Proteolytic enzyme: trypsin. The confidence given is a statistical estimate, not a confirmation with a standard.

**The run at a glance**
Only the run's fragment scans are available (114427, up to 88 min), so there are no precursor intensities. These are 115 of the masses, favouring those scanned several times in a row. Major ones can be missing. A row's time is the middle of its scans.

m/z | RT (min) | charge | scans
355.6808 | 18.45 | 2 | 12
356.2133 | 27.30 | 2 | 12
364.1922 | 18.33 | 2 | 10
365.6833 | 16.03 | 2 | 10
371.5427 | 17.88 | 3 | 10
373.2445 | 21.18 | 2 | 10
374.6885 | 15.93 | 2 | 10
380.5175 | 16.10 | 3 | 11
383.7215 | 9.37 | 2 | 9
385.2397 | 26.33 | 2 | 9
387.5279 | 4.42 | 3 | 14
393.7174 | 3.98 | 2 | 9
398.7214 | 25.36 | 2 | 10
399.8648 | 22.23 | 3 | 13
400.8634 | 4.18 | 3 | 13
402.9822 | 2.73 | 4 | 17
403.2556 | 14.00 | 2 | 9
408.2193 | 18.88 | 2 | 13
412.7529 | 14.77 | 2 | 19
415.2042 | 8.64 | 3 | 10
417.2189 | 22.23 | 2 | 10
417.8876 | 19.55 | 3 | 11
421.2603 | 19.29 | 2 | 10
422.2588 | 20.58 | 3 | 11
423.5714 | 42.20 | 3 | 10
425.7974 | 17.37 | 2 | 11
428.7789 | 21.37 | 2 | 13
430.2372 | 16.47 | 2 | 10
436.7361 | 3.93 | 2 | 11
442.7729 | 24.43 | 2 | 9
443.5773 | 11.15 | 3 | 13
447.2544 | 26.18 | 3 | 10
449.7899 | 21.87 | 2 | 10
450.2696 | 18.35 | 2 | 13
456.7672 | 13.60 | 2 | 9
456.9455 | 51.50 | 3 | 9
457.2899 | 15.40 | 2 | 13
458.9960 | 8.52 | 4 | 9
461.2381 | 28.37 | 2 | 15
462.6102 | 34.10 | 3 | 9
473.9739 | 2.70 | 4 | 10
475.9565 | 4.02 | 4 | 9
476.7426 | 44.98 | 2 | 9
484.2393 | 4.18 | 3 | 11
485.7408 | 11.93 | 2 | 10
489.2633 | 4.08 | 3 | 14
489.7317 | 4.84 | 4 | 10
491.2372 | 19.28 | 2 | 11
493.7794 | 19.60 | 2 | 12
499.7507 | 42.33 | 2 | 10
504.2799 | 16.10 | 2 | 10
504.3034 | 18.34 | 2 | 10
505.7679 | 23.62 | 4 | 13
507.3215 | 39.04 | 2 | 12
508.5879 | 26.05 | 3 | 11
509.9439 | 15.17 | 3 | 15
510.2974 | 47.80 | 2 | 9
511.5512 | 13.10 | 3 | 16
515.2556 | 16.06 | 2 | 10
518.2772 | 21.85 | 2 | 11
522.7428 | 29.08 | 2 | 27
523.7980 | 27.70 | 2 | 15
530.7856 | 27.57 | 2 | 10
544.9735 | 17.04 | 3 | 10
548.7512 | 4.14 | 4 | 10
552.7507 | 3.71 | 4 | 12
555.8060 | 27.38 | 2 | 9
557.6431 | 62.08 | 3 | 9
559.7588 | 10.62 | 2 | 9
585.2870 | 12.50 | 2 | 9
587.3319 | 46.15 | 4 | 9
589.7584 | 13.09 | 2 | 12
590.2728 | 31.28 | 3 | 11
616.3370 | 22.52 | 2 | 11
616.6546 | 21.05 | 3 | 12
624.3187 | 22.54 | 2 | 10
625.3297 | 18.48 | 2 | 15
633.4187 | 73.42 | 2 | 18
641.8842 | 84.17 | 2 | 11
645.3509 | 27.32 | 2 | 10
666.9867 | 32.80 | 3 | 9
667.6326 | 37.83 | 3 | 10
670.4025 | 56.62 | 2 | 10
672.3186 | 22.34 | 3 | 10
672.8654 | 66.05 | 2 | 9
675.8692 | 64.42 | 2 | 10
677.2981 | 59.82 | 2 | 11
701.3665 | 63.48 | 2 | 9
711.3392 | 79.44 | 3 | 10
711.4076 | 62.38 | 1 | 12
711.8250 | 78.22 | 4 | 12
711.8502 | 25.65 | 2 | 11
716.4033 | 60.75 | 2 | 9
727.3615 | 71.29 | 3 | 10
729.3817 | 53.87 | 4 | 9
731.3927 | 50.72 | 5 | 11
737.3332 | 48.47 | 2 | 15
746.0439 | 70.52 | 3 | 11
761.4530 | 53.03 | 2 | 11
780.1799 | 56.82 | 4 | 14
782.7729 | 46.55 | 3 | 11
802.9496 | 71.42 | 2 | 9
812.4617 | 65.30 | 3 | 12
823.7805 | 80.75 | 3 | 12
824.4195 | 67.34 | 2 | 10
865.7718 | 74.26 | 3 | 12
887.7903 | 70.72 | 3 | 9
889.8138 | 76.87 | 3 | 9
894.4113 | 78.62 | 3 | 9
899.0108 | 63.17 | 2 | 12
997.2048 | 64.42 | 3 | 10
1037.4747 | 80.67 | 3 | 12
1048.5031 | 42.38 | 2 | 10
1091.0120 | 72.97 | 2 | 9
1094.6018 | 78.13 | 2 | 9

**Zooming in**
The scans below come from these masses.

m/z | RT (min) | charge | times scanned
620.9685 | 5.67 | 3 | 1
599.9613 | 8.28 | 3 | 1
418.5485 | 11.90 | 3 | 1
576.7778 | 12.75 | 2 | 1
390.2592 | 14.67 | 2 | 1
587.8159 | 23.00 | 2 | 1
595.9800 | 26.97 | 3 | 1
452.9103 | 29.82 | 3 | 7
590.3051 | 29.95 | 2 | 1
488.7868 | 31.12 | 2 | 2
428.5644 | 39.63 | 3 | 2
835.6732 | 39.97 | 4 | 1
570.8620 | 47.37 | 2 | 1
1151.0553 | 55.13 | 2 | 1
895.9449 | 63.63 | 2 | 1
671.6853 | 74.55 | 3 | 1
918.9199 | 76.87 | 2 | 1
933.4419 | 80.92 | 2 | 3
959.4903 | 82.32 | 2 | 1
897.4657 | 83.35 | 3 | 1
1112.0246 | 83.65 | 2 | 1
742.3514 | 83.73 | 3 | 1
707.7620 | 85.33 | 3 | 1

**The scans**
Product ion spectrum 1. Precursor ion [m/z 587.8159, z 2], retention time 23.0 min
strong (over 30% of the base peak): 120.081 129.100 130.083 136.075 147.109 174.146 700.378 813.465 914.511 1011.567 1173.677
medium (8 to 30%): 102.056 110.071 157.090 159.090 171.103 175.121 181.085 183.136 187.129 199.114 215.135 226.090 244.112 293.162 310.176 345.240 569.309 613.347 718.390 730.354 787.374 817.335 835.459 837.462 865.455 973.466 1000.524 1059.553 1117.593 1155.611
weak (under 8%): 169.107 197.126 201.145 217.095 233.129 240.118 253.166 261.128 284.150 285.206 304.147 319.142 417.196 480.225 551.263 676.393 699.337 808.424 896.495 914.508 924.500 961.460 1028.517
Labelled peaks: 175.121 = y1 +R, 613.347 = y4 +FYK, 700.378 = y5 +S, 813.465 = y6 +L, 914.511 = y7 +T, 1011.567 = y8 +P, 261.128 = b2 +YP, 1000.524 = b8, 285.206 = y2-H2O, 896.495 = y7-H2O, 233.129 = a2, 120.081 = immonium F, 136.075 = immonium Y
Call: YPTLSFYKR
Estimated probability: 0.99

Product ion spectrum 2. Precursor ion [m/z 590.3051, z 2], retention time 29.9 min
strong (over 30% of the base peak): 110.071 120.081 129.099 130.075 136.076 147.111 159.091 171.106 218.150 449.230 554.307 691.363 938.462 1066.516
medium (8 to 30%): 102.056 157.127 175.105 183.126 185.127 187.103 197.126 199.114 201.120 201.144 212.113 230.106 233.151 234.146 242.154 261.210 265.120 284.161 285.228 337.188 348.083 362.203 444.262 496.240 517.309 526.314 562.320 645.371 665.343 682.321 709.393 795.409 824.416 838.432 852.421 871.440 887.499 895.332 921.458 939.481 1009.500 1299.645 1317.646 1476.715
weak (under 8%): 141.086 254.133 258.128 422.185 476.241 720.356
Labelled peaks: 147.111 = y1 +K, 234.146 = y2 +S, 362.203 = y4 +GA, 449.230 = y5 +S, 562.320 = y6 +L, 709.393 = y7 +F, 824.416 = y8 +D, 938.462 = y9 +N, 1009.500 = y10 +A, 1066.516 = y11 +G, 242.154 = b3 +LGA, 496.240 = y10-H2O(2+), 120.081 = immonium F
Call: LGANDFLSGASK
Estimated probability: 0.99

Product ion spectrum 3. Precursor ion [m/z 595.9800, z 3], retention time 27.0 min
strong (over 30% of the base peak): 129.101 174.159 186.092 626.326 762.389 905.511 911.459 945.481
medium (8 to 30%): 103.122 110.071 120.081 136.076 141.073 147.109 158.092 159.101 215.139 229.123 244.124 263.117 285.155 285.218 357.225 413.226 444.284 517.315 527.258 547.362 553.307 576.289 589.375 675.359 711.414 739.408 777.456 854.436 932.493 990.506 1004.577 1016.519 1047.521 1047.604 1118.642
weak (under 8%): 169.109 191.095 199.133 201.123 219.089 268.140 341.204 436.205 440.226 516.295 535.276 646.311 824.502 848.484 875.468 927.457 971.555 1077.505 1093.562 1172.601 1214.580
Labelled peaks: 413.226 = y3 +HTR, 576.289 = y4 +Y, 675.359 = y5 +V, 762.389 = y6 +S, 875.468 = y7 +I, 932.493 = y8 +G, 1047.521 = y9 +D, 440.226 = b4, 527.258 = b5 +S, 626.326 = b6 +V, 739.408 = b7 +L, 854.436 = b8 +D, 911.459 = b9 +G, 158.092 = y1-NH3, 1093.562 = b11-H2O, 711.414 = a7, 110.071 = immonium H, 136.076 = immonium Y
Call: ARPDSVLDGISVYHTR
Estimated probability: 0.99

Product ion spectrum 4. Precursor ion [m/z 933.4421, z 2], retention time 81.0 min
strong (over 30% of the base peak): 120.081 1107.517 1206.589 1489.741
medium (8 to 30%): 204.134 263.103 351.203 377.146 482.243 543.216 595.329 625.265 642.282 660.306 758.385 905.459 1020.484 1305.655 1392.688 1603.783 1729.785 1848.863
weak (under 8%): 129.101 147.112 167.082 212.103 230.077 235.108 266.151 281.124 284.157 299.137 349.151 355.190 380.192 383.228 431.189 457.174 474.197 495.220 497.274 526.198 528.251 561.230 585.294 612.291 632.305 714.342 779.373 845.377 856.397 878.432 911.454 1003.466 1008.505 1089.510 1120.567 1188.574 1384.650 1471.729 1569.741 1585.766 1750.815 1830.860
Labelled peaks: 147.112 = y1 +K, 204.134 = y2 +G, 351.203 = y3 +F, 482.243 = y4 +M, 595.329 = y5 +L, 758.385 = y6 +Y, 905.459 = y7 +F, 1020.484 = y8 +D, 1107.517 = y9 +S, 1206.589 = y10 +V, 1305.655 = y11 +V, 1392.688 = y12 +S, 1489.741 = y13 +P, 1603.783 = y14 +N, 263.103 = b2 +FD, 377.146 = b3 +N, 474.197 = b4 +P, 561.230 = b5 +S, 1384.650 = b12, 129.101 = y1-H2O, 1003.466 = y8-NH3, 1089.510 = y9-H2O, 1188.574 = y10-H2O, 1471.729 = y13-H2O, 1585.766 = y14-H2O, 457.174 = b4-NH3, 543.216 = b5-H2O, 642.282 = b6-H2O, 235.108 = a2, 349.151 = a3, 212.103 = int. NP, 230.077 = int. DN, 281.124 = int. NPS-H2O, 299.137 = int. NPS, 383.228 = int. PSVV, 120.081 = immonium F
Call: FDNPSVVSDFYLMFGK
Estimated probability: 0.99

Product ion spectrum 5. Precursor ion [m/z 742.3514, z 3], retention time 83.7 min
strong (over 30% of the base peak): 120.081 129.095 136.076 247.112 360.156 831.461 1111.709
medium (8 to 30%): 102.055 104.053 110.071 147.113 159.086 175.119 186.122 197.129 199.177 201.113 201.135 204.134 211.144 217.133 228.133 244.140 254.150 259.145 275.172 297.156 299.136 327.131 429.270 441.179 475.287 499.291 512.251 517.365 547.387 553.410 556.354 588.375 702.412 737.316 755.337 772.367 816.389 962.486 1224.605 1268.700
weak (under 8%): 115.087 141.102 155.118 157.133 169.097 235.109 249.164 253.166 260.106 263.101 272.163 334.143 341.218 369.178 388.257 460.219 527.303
Labelled peaks: 147.113 = y1 +K, 204.134 = y2 +G, 275.172 = y3 +A, 388.257 = y4 +L, 475.287 = y5 +S, 588.375 = y6 +I, 702.412 = y7 +N, 831.461 = y8 +E, 962.486 = y9 +M, 1224.605 = y11 +DF, 327.131 = b2 +YY, 441.179 = b3 +N, 755.337 = b6 +VTN, 186.122 = y2-H2O, 737.316 = b6-H2O, 299.136 = a2, 228.133 = int. NI, 235.109 = int. FD-CO, 254.150 = int. SLA-H2O, 263.101 = int. FD, 272.163 = int. SLA, 360.156 = int. PFD, 460.219 = int. TNPF, 102.055 = immonium E, 104.053 = immonium M, 120.081 = immonium F, 136.076 = immonium Y
Call: YYNVTNPFDFMENISLAGK with an M+2 precursor
Estimated probability: 0.98

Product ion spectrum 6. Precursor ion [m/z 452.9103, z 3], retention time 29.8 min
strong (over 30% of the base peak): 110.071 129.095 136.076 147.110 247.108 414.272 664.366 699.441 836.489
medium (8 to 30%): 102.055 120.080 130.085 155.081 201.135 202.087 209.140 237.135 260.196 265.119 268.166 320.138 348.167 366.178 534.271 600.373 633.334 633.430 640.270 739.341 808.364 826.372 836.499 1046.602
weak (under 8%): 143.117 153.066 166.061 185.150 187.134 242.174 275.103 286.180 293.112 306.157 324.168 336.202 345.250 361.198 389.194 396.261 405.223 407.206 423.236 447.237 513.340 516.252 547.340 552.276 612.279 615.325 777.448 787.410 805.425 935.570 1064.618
Labelled peaks: 147.110 = y1 +K, 260.196 = y2 +I, 414.272 = y4 +PG, 513.340 = y5 +V, 600.373 = y6 +S, 699.441 = y7 +V, 836.499 = y8 +H, 935.570 = y9 +V, 1064.618 = y10 +E, 293.112 = b2 +EY, 130.085 = y1-NH3, 396.261 = y4-H2O, 1046.602 = y10-H2O, 275.103 = b2-H2O, 640.270 = b5-H2O, 739.341 = b6-H2O, 826.372 = b7-H2O, 102.055 = a1, 265.119 = a2, 447.237 = precursor-NH3(3+), 155.081 = int. PG, 209.140 = int. VH-CO, 237.135 = int. VH, 268.166 = int. PGI, 306.157 = int. HVS-H2O, 324.168 = int. HVS, 336.202 = int. VHV, 348.167 = int. EVH-H2O, 366.178 = int. EVH, 423.236 = int. VHVS, 110.071 = immonium H, 136.076 = immonium Y
Call: EYEVHVSVPGIK
Estimated probability: 0.99

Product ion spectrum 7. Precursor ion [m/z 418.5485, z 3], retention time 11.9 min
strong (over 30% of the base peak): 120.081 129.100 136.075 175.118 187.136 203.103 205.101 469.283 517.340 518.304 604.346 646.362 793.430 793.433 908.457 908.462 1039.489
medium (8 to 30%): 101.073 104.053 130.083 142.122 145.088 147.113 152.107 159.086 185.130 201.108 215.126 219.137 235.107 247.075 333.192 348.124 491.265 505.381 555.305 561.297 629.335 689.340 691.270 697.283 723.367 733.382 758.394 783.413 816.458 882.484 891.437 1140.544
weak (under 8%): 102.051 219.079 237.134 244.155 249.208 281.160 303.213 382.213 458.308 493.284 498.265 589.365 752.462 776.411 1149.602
Labelled peaks: 175.118 = y1 +R, 303.213 = y2 +K, 518.304 = y4 +TN, 646.362 = y5 +Q, 793.430 = y6 +F, 908.457 = y7 +D, 1039.489 = y8 +M, 1140.544 = y9 +T, 629.335 = y5-NH3, 776.411 = y6-NH3, 891.437 = y7-NH3, 348.124 = int. TMD, 104.053 = immonium M, 120.081 = immonium F
Call: LTMDFQTNKR
Estimated probability: 0.99

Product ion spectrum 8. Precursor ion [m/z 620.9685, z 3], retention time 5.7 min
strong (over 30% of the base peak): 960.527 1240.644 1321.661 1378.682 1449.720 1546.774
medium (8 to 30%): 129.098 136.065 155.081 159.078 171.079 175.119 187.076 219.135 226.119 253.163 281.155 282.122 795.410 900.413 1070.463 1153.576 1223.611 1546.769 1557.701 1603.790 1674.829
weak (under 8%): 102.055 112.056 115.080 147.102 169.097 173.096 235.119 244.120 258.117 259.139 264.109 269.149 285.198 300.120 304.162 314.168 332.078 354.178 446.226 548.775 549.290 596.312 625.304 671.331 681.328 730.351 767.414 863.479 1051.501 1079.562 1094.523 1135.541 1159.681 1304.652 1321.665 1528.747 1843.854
Labelled peaks: 175.119 = y1 +R, 304.162 = y2 +E, 548.775 = y11(2+), 1153.576 = y12 +G, 1321.661 = y14 +PA, 1378.682 = y15 +G, 1449.720 = y16 +A, 1546.774 = y17 +P, 1603.790 = y18 +G, 1674.829 = y19 +A, 681.328 = y15-NH3(2+), 159.078 = a2, 155.081 = int. GP, 169.097 = int. PA, 226.119 = int. AGP, 300.120 = int. P(+15.99)GE, 102.055 = immonium E
Call: GEAGPAGPAGPAGPRGSP(+15.99)GER
Estimated probability: 0.40
Other contenders: something else, 0.60

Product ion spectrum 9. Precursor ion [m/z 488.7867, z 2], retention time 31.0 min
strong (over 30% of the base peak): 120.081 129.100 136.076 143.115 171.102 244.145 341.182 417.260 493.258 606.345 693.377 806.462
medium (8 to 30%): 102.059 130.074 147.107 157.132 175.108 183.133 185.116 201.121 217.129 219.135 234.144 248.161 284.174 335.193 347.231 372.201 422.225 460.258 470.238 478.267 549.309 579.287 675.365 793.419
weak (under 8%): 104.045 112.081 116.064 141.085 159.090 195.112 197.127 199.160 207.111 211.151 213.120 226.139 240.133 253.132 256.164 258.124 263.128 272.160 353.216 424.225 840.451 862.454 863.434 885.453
Labelled peaks: 248.161 = y2 +TK, 335.193 = y3 +S, 422.225 = y4 +S, 493.258 = y5 +A, 606.345 = y6 +L, 693.377 = y7 +S, 806.462 = y8 +L, 675.365 = y7-H2O, 353.216 = b4-H2O, 272.160 = int. SLA
Call: GLLSLASSTK
Estimated probability: 0.99

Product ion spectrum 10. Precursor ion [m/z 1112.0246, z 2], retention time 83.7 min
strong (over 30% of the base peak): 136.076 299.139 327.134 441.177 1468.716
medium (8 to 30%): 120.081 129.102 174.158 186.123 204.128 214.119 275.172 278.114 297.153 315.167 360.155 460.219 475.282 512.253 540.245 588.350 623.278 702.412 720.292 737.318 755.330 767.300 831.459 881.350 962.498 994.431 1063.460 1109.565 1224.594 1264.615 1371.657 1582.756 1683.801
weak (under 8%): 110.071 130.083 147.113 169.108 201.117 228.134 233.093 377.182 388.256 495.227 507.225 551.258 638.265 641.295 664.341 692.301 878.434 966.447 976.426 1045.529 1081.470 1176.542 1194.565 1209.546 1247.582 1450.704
Labelled peaks: 147.113 = y1 +K, 275.172 = y3 +AG, 388.256 = y4 +L, 475.282 = y5 +S, 702.412 = y7 +NI, 831.459 = y8 +E, 962.498 = y9 +M, 1109.565 = y10 +F, 1224.594 = y11 +D, 1371.657 = y12 +F, 1468.716 = y13 +P, 1582.756 = y14 +N, 1683.801 = y15 +T, 327.134 = b2 +YY, 441.177 = b3 +N, 540.245 = b4 +V, 641.295 = b5 +T, 755.330 = b6 +N, 129.102 = y1-H2O, 186.123 = y2-H2O, 1450.704 = y13-H2O, 623.278 = b5-H2O, 737.318 = b6-H2O, 299.139 = a2, 512.253 = a4, 214.119 = int. NV, 228.134 = int. NI, 278.114 = int. YN, 297.153 = int. NVT-H2O, 315.167 = int. NVT, 360.155 = int. PFD, 377.182 = int. YNV, 460.219 = int. TNPF, 507.225 = int. PFDF, 638.265 = int. PFDFM, 120.081 = immonium F, 136.076 = immonium Y
Call: YYNVTNPFDFMENISLAGK
Estimated probability: 0.99

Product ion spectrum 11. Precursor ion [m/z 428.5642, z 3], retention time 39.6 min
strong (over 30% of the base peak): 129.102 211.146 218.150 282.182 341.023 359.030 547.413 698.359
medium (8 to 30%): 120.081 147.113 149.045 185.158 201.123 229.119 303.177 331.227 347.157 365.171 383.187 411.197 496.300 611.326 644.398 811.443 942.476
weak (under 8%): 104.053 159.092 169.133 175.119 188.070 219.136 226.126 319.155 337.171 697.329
Labelled peaks: 175.119 = y1 +R, 496.300 = y4 +ALH, 611.326 = y5 +D, 698.359 = y6 +S, 811.443 = y7 +I, 942.476 = y8 +M, 229.119 = b2 +ID, 201.123 = a2, 104.053 = immonium M
Call: IDIMISDALHR
Estimated probability: 0.99

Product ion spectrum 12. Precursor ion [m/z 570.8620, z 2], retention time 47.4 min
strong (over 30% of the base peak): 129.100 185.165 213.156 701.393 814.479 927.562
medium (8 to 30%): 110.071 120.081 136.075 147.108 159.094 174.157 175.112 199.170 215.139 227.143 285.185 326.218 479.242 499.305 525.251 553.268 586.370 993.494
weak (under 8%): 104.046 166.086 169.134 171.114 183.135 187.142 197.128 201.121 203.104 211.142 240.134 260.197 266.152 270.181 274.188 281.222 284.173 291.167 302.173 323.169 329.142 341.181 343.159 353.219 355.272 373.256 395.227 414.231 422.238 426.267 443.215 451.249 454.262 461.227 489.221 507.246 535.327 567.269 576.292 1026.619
Labelled peaks: 274.188 = y2 +VR, 373.256 = y3 +V, 586.370 = y5 +NV, 701.393 = y6 +D, 814.479 = y7 +L, 927.562 = y8 +I, 1026.619 = y9 +V, 213.156 = b2 +LV, 185.165 = a2, 343.159 = int. LDN
Call: LVILDNVVVR with an M+1 precursor
Estimated probability: 0.99

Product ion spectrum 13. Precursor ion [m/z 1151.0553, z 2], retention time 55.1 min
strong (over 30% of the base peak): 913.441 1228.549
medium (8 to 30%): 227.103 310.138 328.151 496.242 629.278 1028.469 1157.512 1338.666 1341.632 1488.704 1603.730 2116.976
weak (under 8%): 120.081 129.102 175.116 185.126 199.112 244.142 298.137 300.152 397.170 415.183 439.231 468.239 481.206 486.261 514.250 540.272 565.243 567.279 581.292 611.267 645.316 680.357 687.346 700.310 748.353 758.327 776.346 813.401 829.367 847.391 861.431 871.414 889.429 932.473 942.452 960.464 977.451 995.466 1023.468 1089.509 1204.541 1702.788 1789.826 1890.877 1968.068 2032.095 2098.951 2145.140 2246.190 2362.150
Labelled peaks: 175.116 = y1 +R, 439.231 = y3 +TY, 540.272 = y4 +T, 687.346 = y5 +F, 913.441 = y7 +PE, 1028.469 = y8 +D, 1157.512 = y9 +E, 1228.549 = y10 +A, 1341.632 = y11 +I, 1488.704 = y12 +F, 1603.730 = y13 +D, 1702.788 = y14 +V, 1789.826 = y15 +S, 1890.877 = y16 +T, 2116.976 = y18 +PE, 185.126 = b2 +IA, 813.401 = b8, 960.464 = b9 +F, 2098.951 = y18-H2O, 581.292 = b6-H2O, 680.357 = b7-H2O, 942.452 = b9-H2O, 932.473 = a9, 227.103 = int. PE, 310.138 = int. PET-H2O, 328.151 = int. PET, 415.183 = int. PETS, 514.250 = int. PETSV, 629.278 = int. PETSVD, 120.081 = immonium F
Call: IAPETSVDFIAEDPEFTTYR
Estimated probability: 0.99

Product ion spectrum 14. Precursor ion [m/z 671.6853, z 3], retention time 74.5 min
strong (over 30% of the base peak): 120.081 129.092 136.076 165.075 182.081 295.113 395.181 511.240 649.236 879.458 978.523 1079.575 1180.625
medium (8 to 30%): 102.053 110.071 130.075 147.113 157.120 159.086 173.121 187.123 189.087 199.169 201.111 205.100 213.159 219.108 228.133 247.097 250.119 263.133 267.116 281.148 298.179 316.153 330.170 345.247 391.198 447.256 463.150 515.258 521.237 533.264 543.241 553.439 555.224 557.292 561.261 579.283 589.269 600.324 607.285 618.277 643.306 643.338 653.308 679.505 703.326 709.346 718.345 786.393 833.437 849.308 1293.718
Labelled peaks: 147.113 = y1 +K, 447.256 = y4 +DGK, 709.346 = y6 +FD, 879.458 = y8 +GL, 978.523 = y9 +V, 1079.575 = y10 +T, 1180.625 = y11 +T, 1293.718 = y12 +L, 330.170 = b3 +TDI, 557.292 = b5 +LN, 833.437 = b7 +YL, 703.326 = b6-NH3, 189.087 = a2, 391.198 = int. LNY, 120.081 = immonium F, 136.076 = immonium Y
Call: TDILNYLTTVGLFDDGKK
Estimated probability: 0.99

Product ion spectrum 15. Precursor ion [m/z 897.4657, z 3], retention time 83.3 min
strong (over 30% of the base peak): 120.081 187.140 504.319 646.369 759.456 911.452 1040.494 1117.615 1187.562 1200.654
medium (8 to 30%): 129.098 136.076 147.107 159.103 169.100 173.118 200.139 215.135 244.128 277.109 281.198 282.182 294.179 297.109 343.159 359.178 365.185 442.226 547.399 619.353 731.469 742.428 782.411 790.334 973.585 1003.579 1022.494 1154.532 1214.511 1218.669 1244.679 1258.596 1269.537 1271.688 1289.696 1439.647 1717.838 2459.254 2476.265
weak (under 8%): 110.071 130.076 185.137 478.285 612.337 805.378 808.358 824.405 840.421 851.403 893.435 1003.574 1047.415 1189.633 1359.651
Labelled peaks: 294.179 = y2 +FK, 504.319 = y4 +PI, 619.353 = y5 +D, 782.411 = y6 +Y, 911.452 = y7 +E, 1040.494 = y8 +E, 1187.562 = y9 +F, 1258.596 = y10 +A, 1359.651 = y11 +T, 2476.265 = y21, 215.135 = b2 +TL, 973.585 = b9, 893.435 = y7-H2O, 1022.494 = y8-H2O, 2459.254 = y21-NH3, 478.285 = b9-H2O(2+), 282.182 = int. LPA, 646.369 = int. PALLNH, 110.071 = immonium H, 120.081 = immonium F, 136.076 = immonium Y
Call: TLPALLNHLPFNTAFEEYDPIFK
Estimated probability: 0.99

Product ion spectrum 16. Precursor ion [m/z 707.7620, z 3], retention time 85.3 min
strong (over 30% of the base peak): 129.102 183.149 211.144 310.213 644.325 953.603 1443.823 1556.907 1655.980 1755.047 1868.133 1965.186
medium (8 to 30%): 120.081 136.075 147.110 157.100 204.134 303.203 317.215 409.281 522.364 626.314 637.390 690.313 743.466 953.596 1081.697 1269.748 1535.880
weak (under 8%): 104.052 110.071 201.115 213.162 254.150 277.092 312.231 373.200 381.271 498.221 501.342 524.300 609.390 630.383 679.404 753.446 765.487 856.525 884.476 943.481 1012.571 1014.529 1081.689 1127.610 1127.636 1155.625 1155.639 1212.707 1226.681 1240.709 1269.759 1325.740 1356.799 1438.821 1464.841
Labelled peaks: 204.134 = y2 +GK, 317.215 = y3 +I, 501.342 = y5 +AL, 630.383 = y6 +E, 743.466 = y7 +I, 953.603 = y9 +PI, 1081.697 = y10 +K, 1269.759 = y12 +GM, 1356.799 = y13 +S, 1443.823 = y14 +S, 1556.907 = y15 +I, 1655.980 = y16 +V, 1755.047 = y17 +V, 1868.133 = y18 +L, 1965.186 = y19 +P, 254.150 = b3 +GVP, 765.487 = b8, 129.102 = a2, 183.149 = int. PL-CO, 211.144 = int. PL, 213.162 = int. LV, 310.213 = int. VPL, 312.231 = int. LVV, 409.281 = int. VPLV, 522.364 = int. PLVVI, 637.390 = int. PIIEAL, 104.052 = immonium M
Call: GVPLVVISSGMKPIIEALIGK
Estimated probability: 0.99

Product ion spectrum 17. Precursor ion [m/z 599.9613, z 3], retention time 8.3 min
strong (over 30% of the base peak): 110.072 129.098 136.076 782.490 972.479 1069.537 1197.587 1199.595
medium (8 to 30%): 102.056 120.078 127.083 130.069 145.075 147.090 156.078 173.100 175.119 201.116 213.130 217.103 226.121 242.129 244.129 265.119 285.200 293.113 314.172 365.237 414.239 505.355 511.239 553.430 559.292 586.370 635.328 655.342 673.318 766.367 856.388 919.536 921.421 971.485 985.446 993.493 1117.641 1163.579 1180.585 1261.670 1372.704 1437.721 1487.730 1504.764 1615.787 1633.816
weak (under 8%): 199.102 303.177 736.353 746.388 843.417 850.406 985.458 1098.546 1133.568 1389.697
Labelled peaks: 175.119 = y1 +R, 303.177 = y3 +GA, 586.370 = y6 +AIV, 782.490 = y8 +PV, 1261.670 = y12, 1504.764 = y14 +DQ, 1633.816 = y15 +E, 293.113 = b2 +YE, 1372.704 = y13-NH3, 1487.730 = y14-NH3, 1615.787 = y15-H2O, 265.119 = a2, 102.056 = immonium E, 110.072 = immonium H, 136.076 = immonium Y
Call: YEDQNNNHPVAIVGAR with an M+1 precursor
Estimated probability: 0.99

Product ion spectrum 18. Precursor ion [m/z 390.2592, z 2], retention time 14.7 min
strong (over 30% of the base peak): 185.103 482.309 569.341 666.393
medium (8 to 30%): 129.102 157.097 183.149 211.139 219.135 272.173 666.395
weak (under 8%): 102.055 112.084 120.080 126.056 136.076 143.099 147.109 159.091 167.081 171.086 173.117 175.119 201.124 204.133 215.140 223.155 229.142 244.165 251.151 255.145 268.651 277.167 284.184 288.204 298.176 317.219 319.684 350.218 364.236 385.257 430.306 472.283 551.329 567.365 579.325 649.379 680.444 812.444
Labelled peaks: 204.133 = y2 +GK, 317.219 = y3 +L, 430.306 = y4 +L, 567.365 = y5 +H, 284.184 = y5(2+), 680.444 = y6 +L, 350.218 = b3 +VLH, 129.102 = y1-H2O
Call: VLHLLGK
Estimated probability: 0.90
Probably co-isolated: IPSPLPR, charge 2, m/z 390.24; its peaks: 175.119 = y1, 272.173 = y2, 298.176 = b3, 385.257 = y3, 482.309 = y4, 569.341 = y5, 666.393 = y6

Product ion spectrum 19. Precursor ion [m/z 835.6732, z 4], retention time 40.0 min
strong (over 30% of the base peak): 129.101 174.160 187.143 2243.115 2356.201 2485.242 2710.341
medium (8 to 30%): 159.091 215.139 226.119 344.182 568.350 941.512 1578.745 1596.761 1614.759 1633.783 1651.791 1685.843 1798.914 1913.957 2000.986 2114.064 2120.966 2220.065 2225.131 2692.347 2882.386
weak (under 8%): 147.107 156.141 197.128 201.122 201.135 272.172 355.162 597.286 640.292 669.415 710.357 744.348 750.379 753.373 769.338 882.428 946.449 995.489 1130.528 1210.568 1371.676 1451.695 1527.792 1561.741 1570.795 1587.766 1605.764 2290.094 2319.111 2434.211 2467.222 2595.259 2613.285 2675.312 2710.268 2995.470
Labelled peaks: 272.172 = y2 +PR, 568.350 = y5 +PAK, 669.415 = y6 +T, 941.512 = y9 +GSQ, 1371.676 = y13, 1685.843 = y16 +GEK, 1798.914 = y17 +L, 1913.957 = y18 +D, 2000.986 = y19 +S, 2114.064 = y20 +L, 2243.115 = y21 +E, 2356.201 = y22 +L, 2485.242 = y23 +E, 2613.285 = y24 +Q, 2710.341 = y25 +P, 2882.386 = y27 +GD, 2995.470 = y28 +I, 215.139 = b2 +TI, 344.182 = b3 +E, 2225.131 = y21-H2O, 2467.222 = y23-H2O, 2595.259 = y24-H2O, 2692.347 = y25-H2O, 197.128 = b2-H2O, 187.143 = a2, 201.122 = int. LS, 226.119 = int. PQ, 355.162 = int. PQE, 597.286 = int. PQELE
Call: TIEIGDPQELELSDLGEKEETAGSQTPAKPR with an M+1 precursor
Estimated probability: 0.99

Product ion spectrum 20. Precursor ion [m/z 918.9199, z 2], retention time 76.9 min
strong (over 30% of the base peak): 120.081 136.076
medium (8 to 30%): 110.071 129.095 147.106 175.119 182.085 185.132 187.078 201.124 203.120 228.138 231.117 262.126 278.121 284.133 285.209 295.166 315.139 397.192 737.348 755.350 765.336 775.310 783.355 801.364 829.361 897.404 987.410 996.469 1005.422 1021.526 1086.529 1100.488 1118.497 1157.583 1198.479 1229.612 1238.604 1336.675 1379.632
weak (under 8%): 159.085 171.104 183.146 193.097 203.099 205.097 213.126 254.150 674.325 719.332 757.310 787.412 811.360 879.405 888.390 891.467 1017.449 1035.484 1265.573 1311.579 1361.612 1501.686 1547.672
Labelled peaks: 182.085 = y1 +Y, 295.166 = y2 +L, 719.332 = y6, 231.117 = b2 +MV, 674.325 = b7, 1005.422 = b10 +SDE, 1118.497 = b11 +I, 1265.573 = b12 +F, 1379.632 = b14 +GG, 987.410 = b10-H2O, 1100.488 = b11-H2O, 1361.612 = b14-H2O, 203.120 = a2, 201.124 = int. LS, 205.097 = int. FG, 120.081 = immonium F, 136.076 = immonium Y
Call: MVLSGEGSDEIFGGYLY
Estimated probability: 0.99

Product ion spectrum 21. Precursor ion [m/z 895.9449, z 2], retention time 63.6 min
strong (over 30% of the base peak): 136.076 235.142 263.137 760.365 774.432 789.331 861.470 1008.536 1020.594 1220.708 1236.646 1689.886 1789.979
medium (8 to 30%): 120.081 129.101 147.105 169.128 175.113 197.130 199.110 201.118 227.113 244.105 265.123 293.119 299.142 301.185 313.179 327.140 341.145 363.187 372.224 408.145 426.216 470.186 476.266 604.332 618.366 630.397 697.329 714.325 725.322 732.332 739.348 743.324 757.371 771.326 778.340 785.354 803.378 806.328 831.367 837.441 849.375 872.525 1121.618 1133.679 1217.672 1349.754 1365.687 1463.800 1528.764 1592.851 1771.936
Labelled peaks: 363.187 = y3 +ESK, 476.266 = y4 +L, 604.332 = y5 +Q, 774.432 = y7 +GL, 861.470 = y8 +S, 1008.536 = y9 +F, 1121.618 = y10 +L, 1236.646 = y11 +D, 1365.687 = y12 +E, 1528.764 = y13 +Y, 263.137 = b2 +VY, 129.101 = y1-H2O, 235.142 = a2, 120.081 = immonium F, 136.076 = immonium Y
Call: VYYEDLFSGLQLESK
Estimated probability: 0.99

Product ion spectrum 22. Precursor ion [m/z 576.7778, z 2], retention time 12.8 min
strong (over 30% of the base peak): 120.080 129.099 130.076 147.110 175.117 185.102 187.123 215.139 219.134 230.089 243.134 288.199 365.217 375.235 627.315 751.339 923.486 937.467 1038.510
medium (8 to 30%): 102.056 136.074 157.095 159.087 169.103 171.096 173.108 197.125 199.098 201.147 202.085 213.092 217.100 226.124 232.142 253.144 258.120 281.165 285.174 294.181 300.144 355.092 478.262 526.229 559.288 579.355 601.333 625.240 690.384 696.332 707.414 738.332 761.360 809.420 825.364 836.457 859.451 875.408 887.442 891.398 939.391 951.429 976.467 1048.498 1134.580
Labelled peaks: 147.110 = y1 +K, 294.181 = y2 +F, 365.217 = y3 +A, 579.355 = y5 +TI, 707.414 = y6 +Q, 836.457 = y7 +E, 923.486 = y8 +S, 1038.510 = y9 +D, 690.384 = y6-NH3, 202.085 = a2, 102.056 = immonium E, 120.080 = immonium F
Call: NDSEQTIAFK
Estimated probability: 0.99

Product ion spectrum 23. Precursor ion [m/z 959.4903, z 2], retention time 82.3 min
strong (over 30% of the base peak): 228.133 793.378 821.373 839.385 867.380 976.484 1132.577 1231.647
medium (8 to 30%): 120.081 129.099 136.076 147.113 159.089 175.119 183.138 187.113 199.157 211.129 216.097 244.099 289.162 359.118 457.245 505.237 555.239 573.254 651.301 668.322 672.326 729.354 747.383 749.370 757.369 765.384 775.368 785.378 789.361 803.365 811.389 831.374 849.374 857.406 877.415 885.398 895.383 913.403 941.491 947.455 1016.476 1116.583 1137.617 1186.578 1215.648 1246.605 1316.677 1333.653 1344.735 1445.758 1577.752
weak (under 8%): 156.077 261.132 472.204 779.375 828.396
Labelled peaks: 175.119 = y1 +R, 289.162 = y2 +N, 505.237 = y4 +TD, 749.370 = y6 +MI, 877.415 = y7 +Q, 976.484 = y8 +V, 1132.577 = y10 +GV, 1231.647 = y11 +V, 1344.735 = y12 +L, 1445.758 = y13 +T, 228.133 = b2 +LN, 472.204 = b4 +ED, 573.254 = b5 +T, 941.491 = b9, 555.239 = b5-H2O, 668.322 = b6-H2O, 359.118 = int. NED
Call: LNEDTLVGVVQMITDNR with an M+1 precursor
Estimated probability: 0.99

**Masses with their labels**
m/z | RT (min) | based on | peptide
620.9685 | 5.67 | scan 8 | GEAGPAGPAGPAGPRGSP(+15.99)GER (only a guess)
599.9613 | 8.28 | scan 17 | YEDQNNNHPVAIVGAR with an M+1 precursor
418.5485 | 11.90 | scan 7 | LTMDFQTNKR
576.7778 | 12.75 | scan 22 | NDSEQTIAFK
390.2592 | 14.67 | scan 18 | VLHLLGK
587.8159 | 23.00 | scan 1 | YPTLSFYKR
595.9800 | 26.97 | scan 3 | ARPDSVLDGISVYHTR
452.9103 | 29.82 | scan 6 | EYEVHVSVPGIK
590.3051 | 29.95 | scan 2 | LGANDFLSGASK
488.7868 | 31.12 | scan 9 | GLLSLASSTK
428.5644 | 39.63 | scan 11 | IDIMISDALHR
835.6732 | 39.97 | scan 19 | TIEIGDPQELELSDLGEKEETAGSQTPAKPR with an M+1 precursor
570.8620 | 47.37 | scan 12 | LVILDNVVVR with an M+1 precursor
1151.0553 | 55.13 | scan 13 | IAPETSVDFIAEDPEFTTYR
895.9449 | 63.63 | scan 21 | VYYEDLFSGLQLESK
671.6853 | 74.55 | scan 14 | TDILNYLTTVGLFDDGKK
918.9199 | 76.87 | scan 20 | MVLSGEGSDEIFGGYLY
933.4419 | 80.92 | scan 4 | FDNPSVVSDFYLMFGK
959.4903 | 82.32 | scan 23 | LNEDTLVGVVQMITDNR with an M+1 precursor
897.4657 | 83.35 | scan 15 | TLPALLNHLPFNTAFEEYDPIFK
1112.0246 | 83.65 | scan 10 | YYNVTNPFDFMENISLAGK
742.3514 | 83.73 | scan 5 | YYNVTNPFDFMENISLAGK with an M+2 precursor
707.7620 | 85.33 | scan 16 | GVPLVVISSGMKPIIEALIGK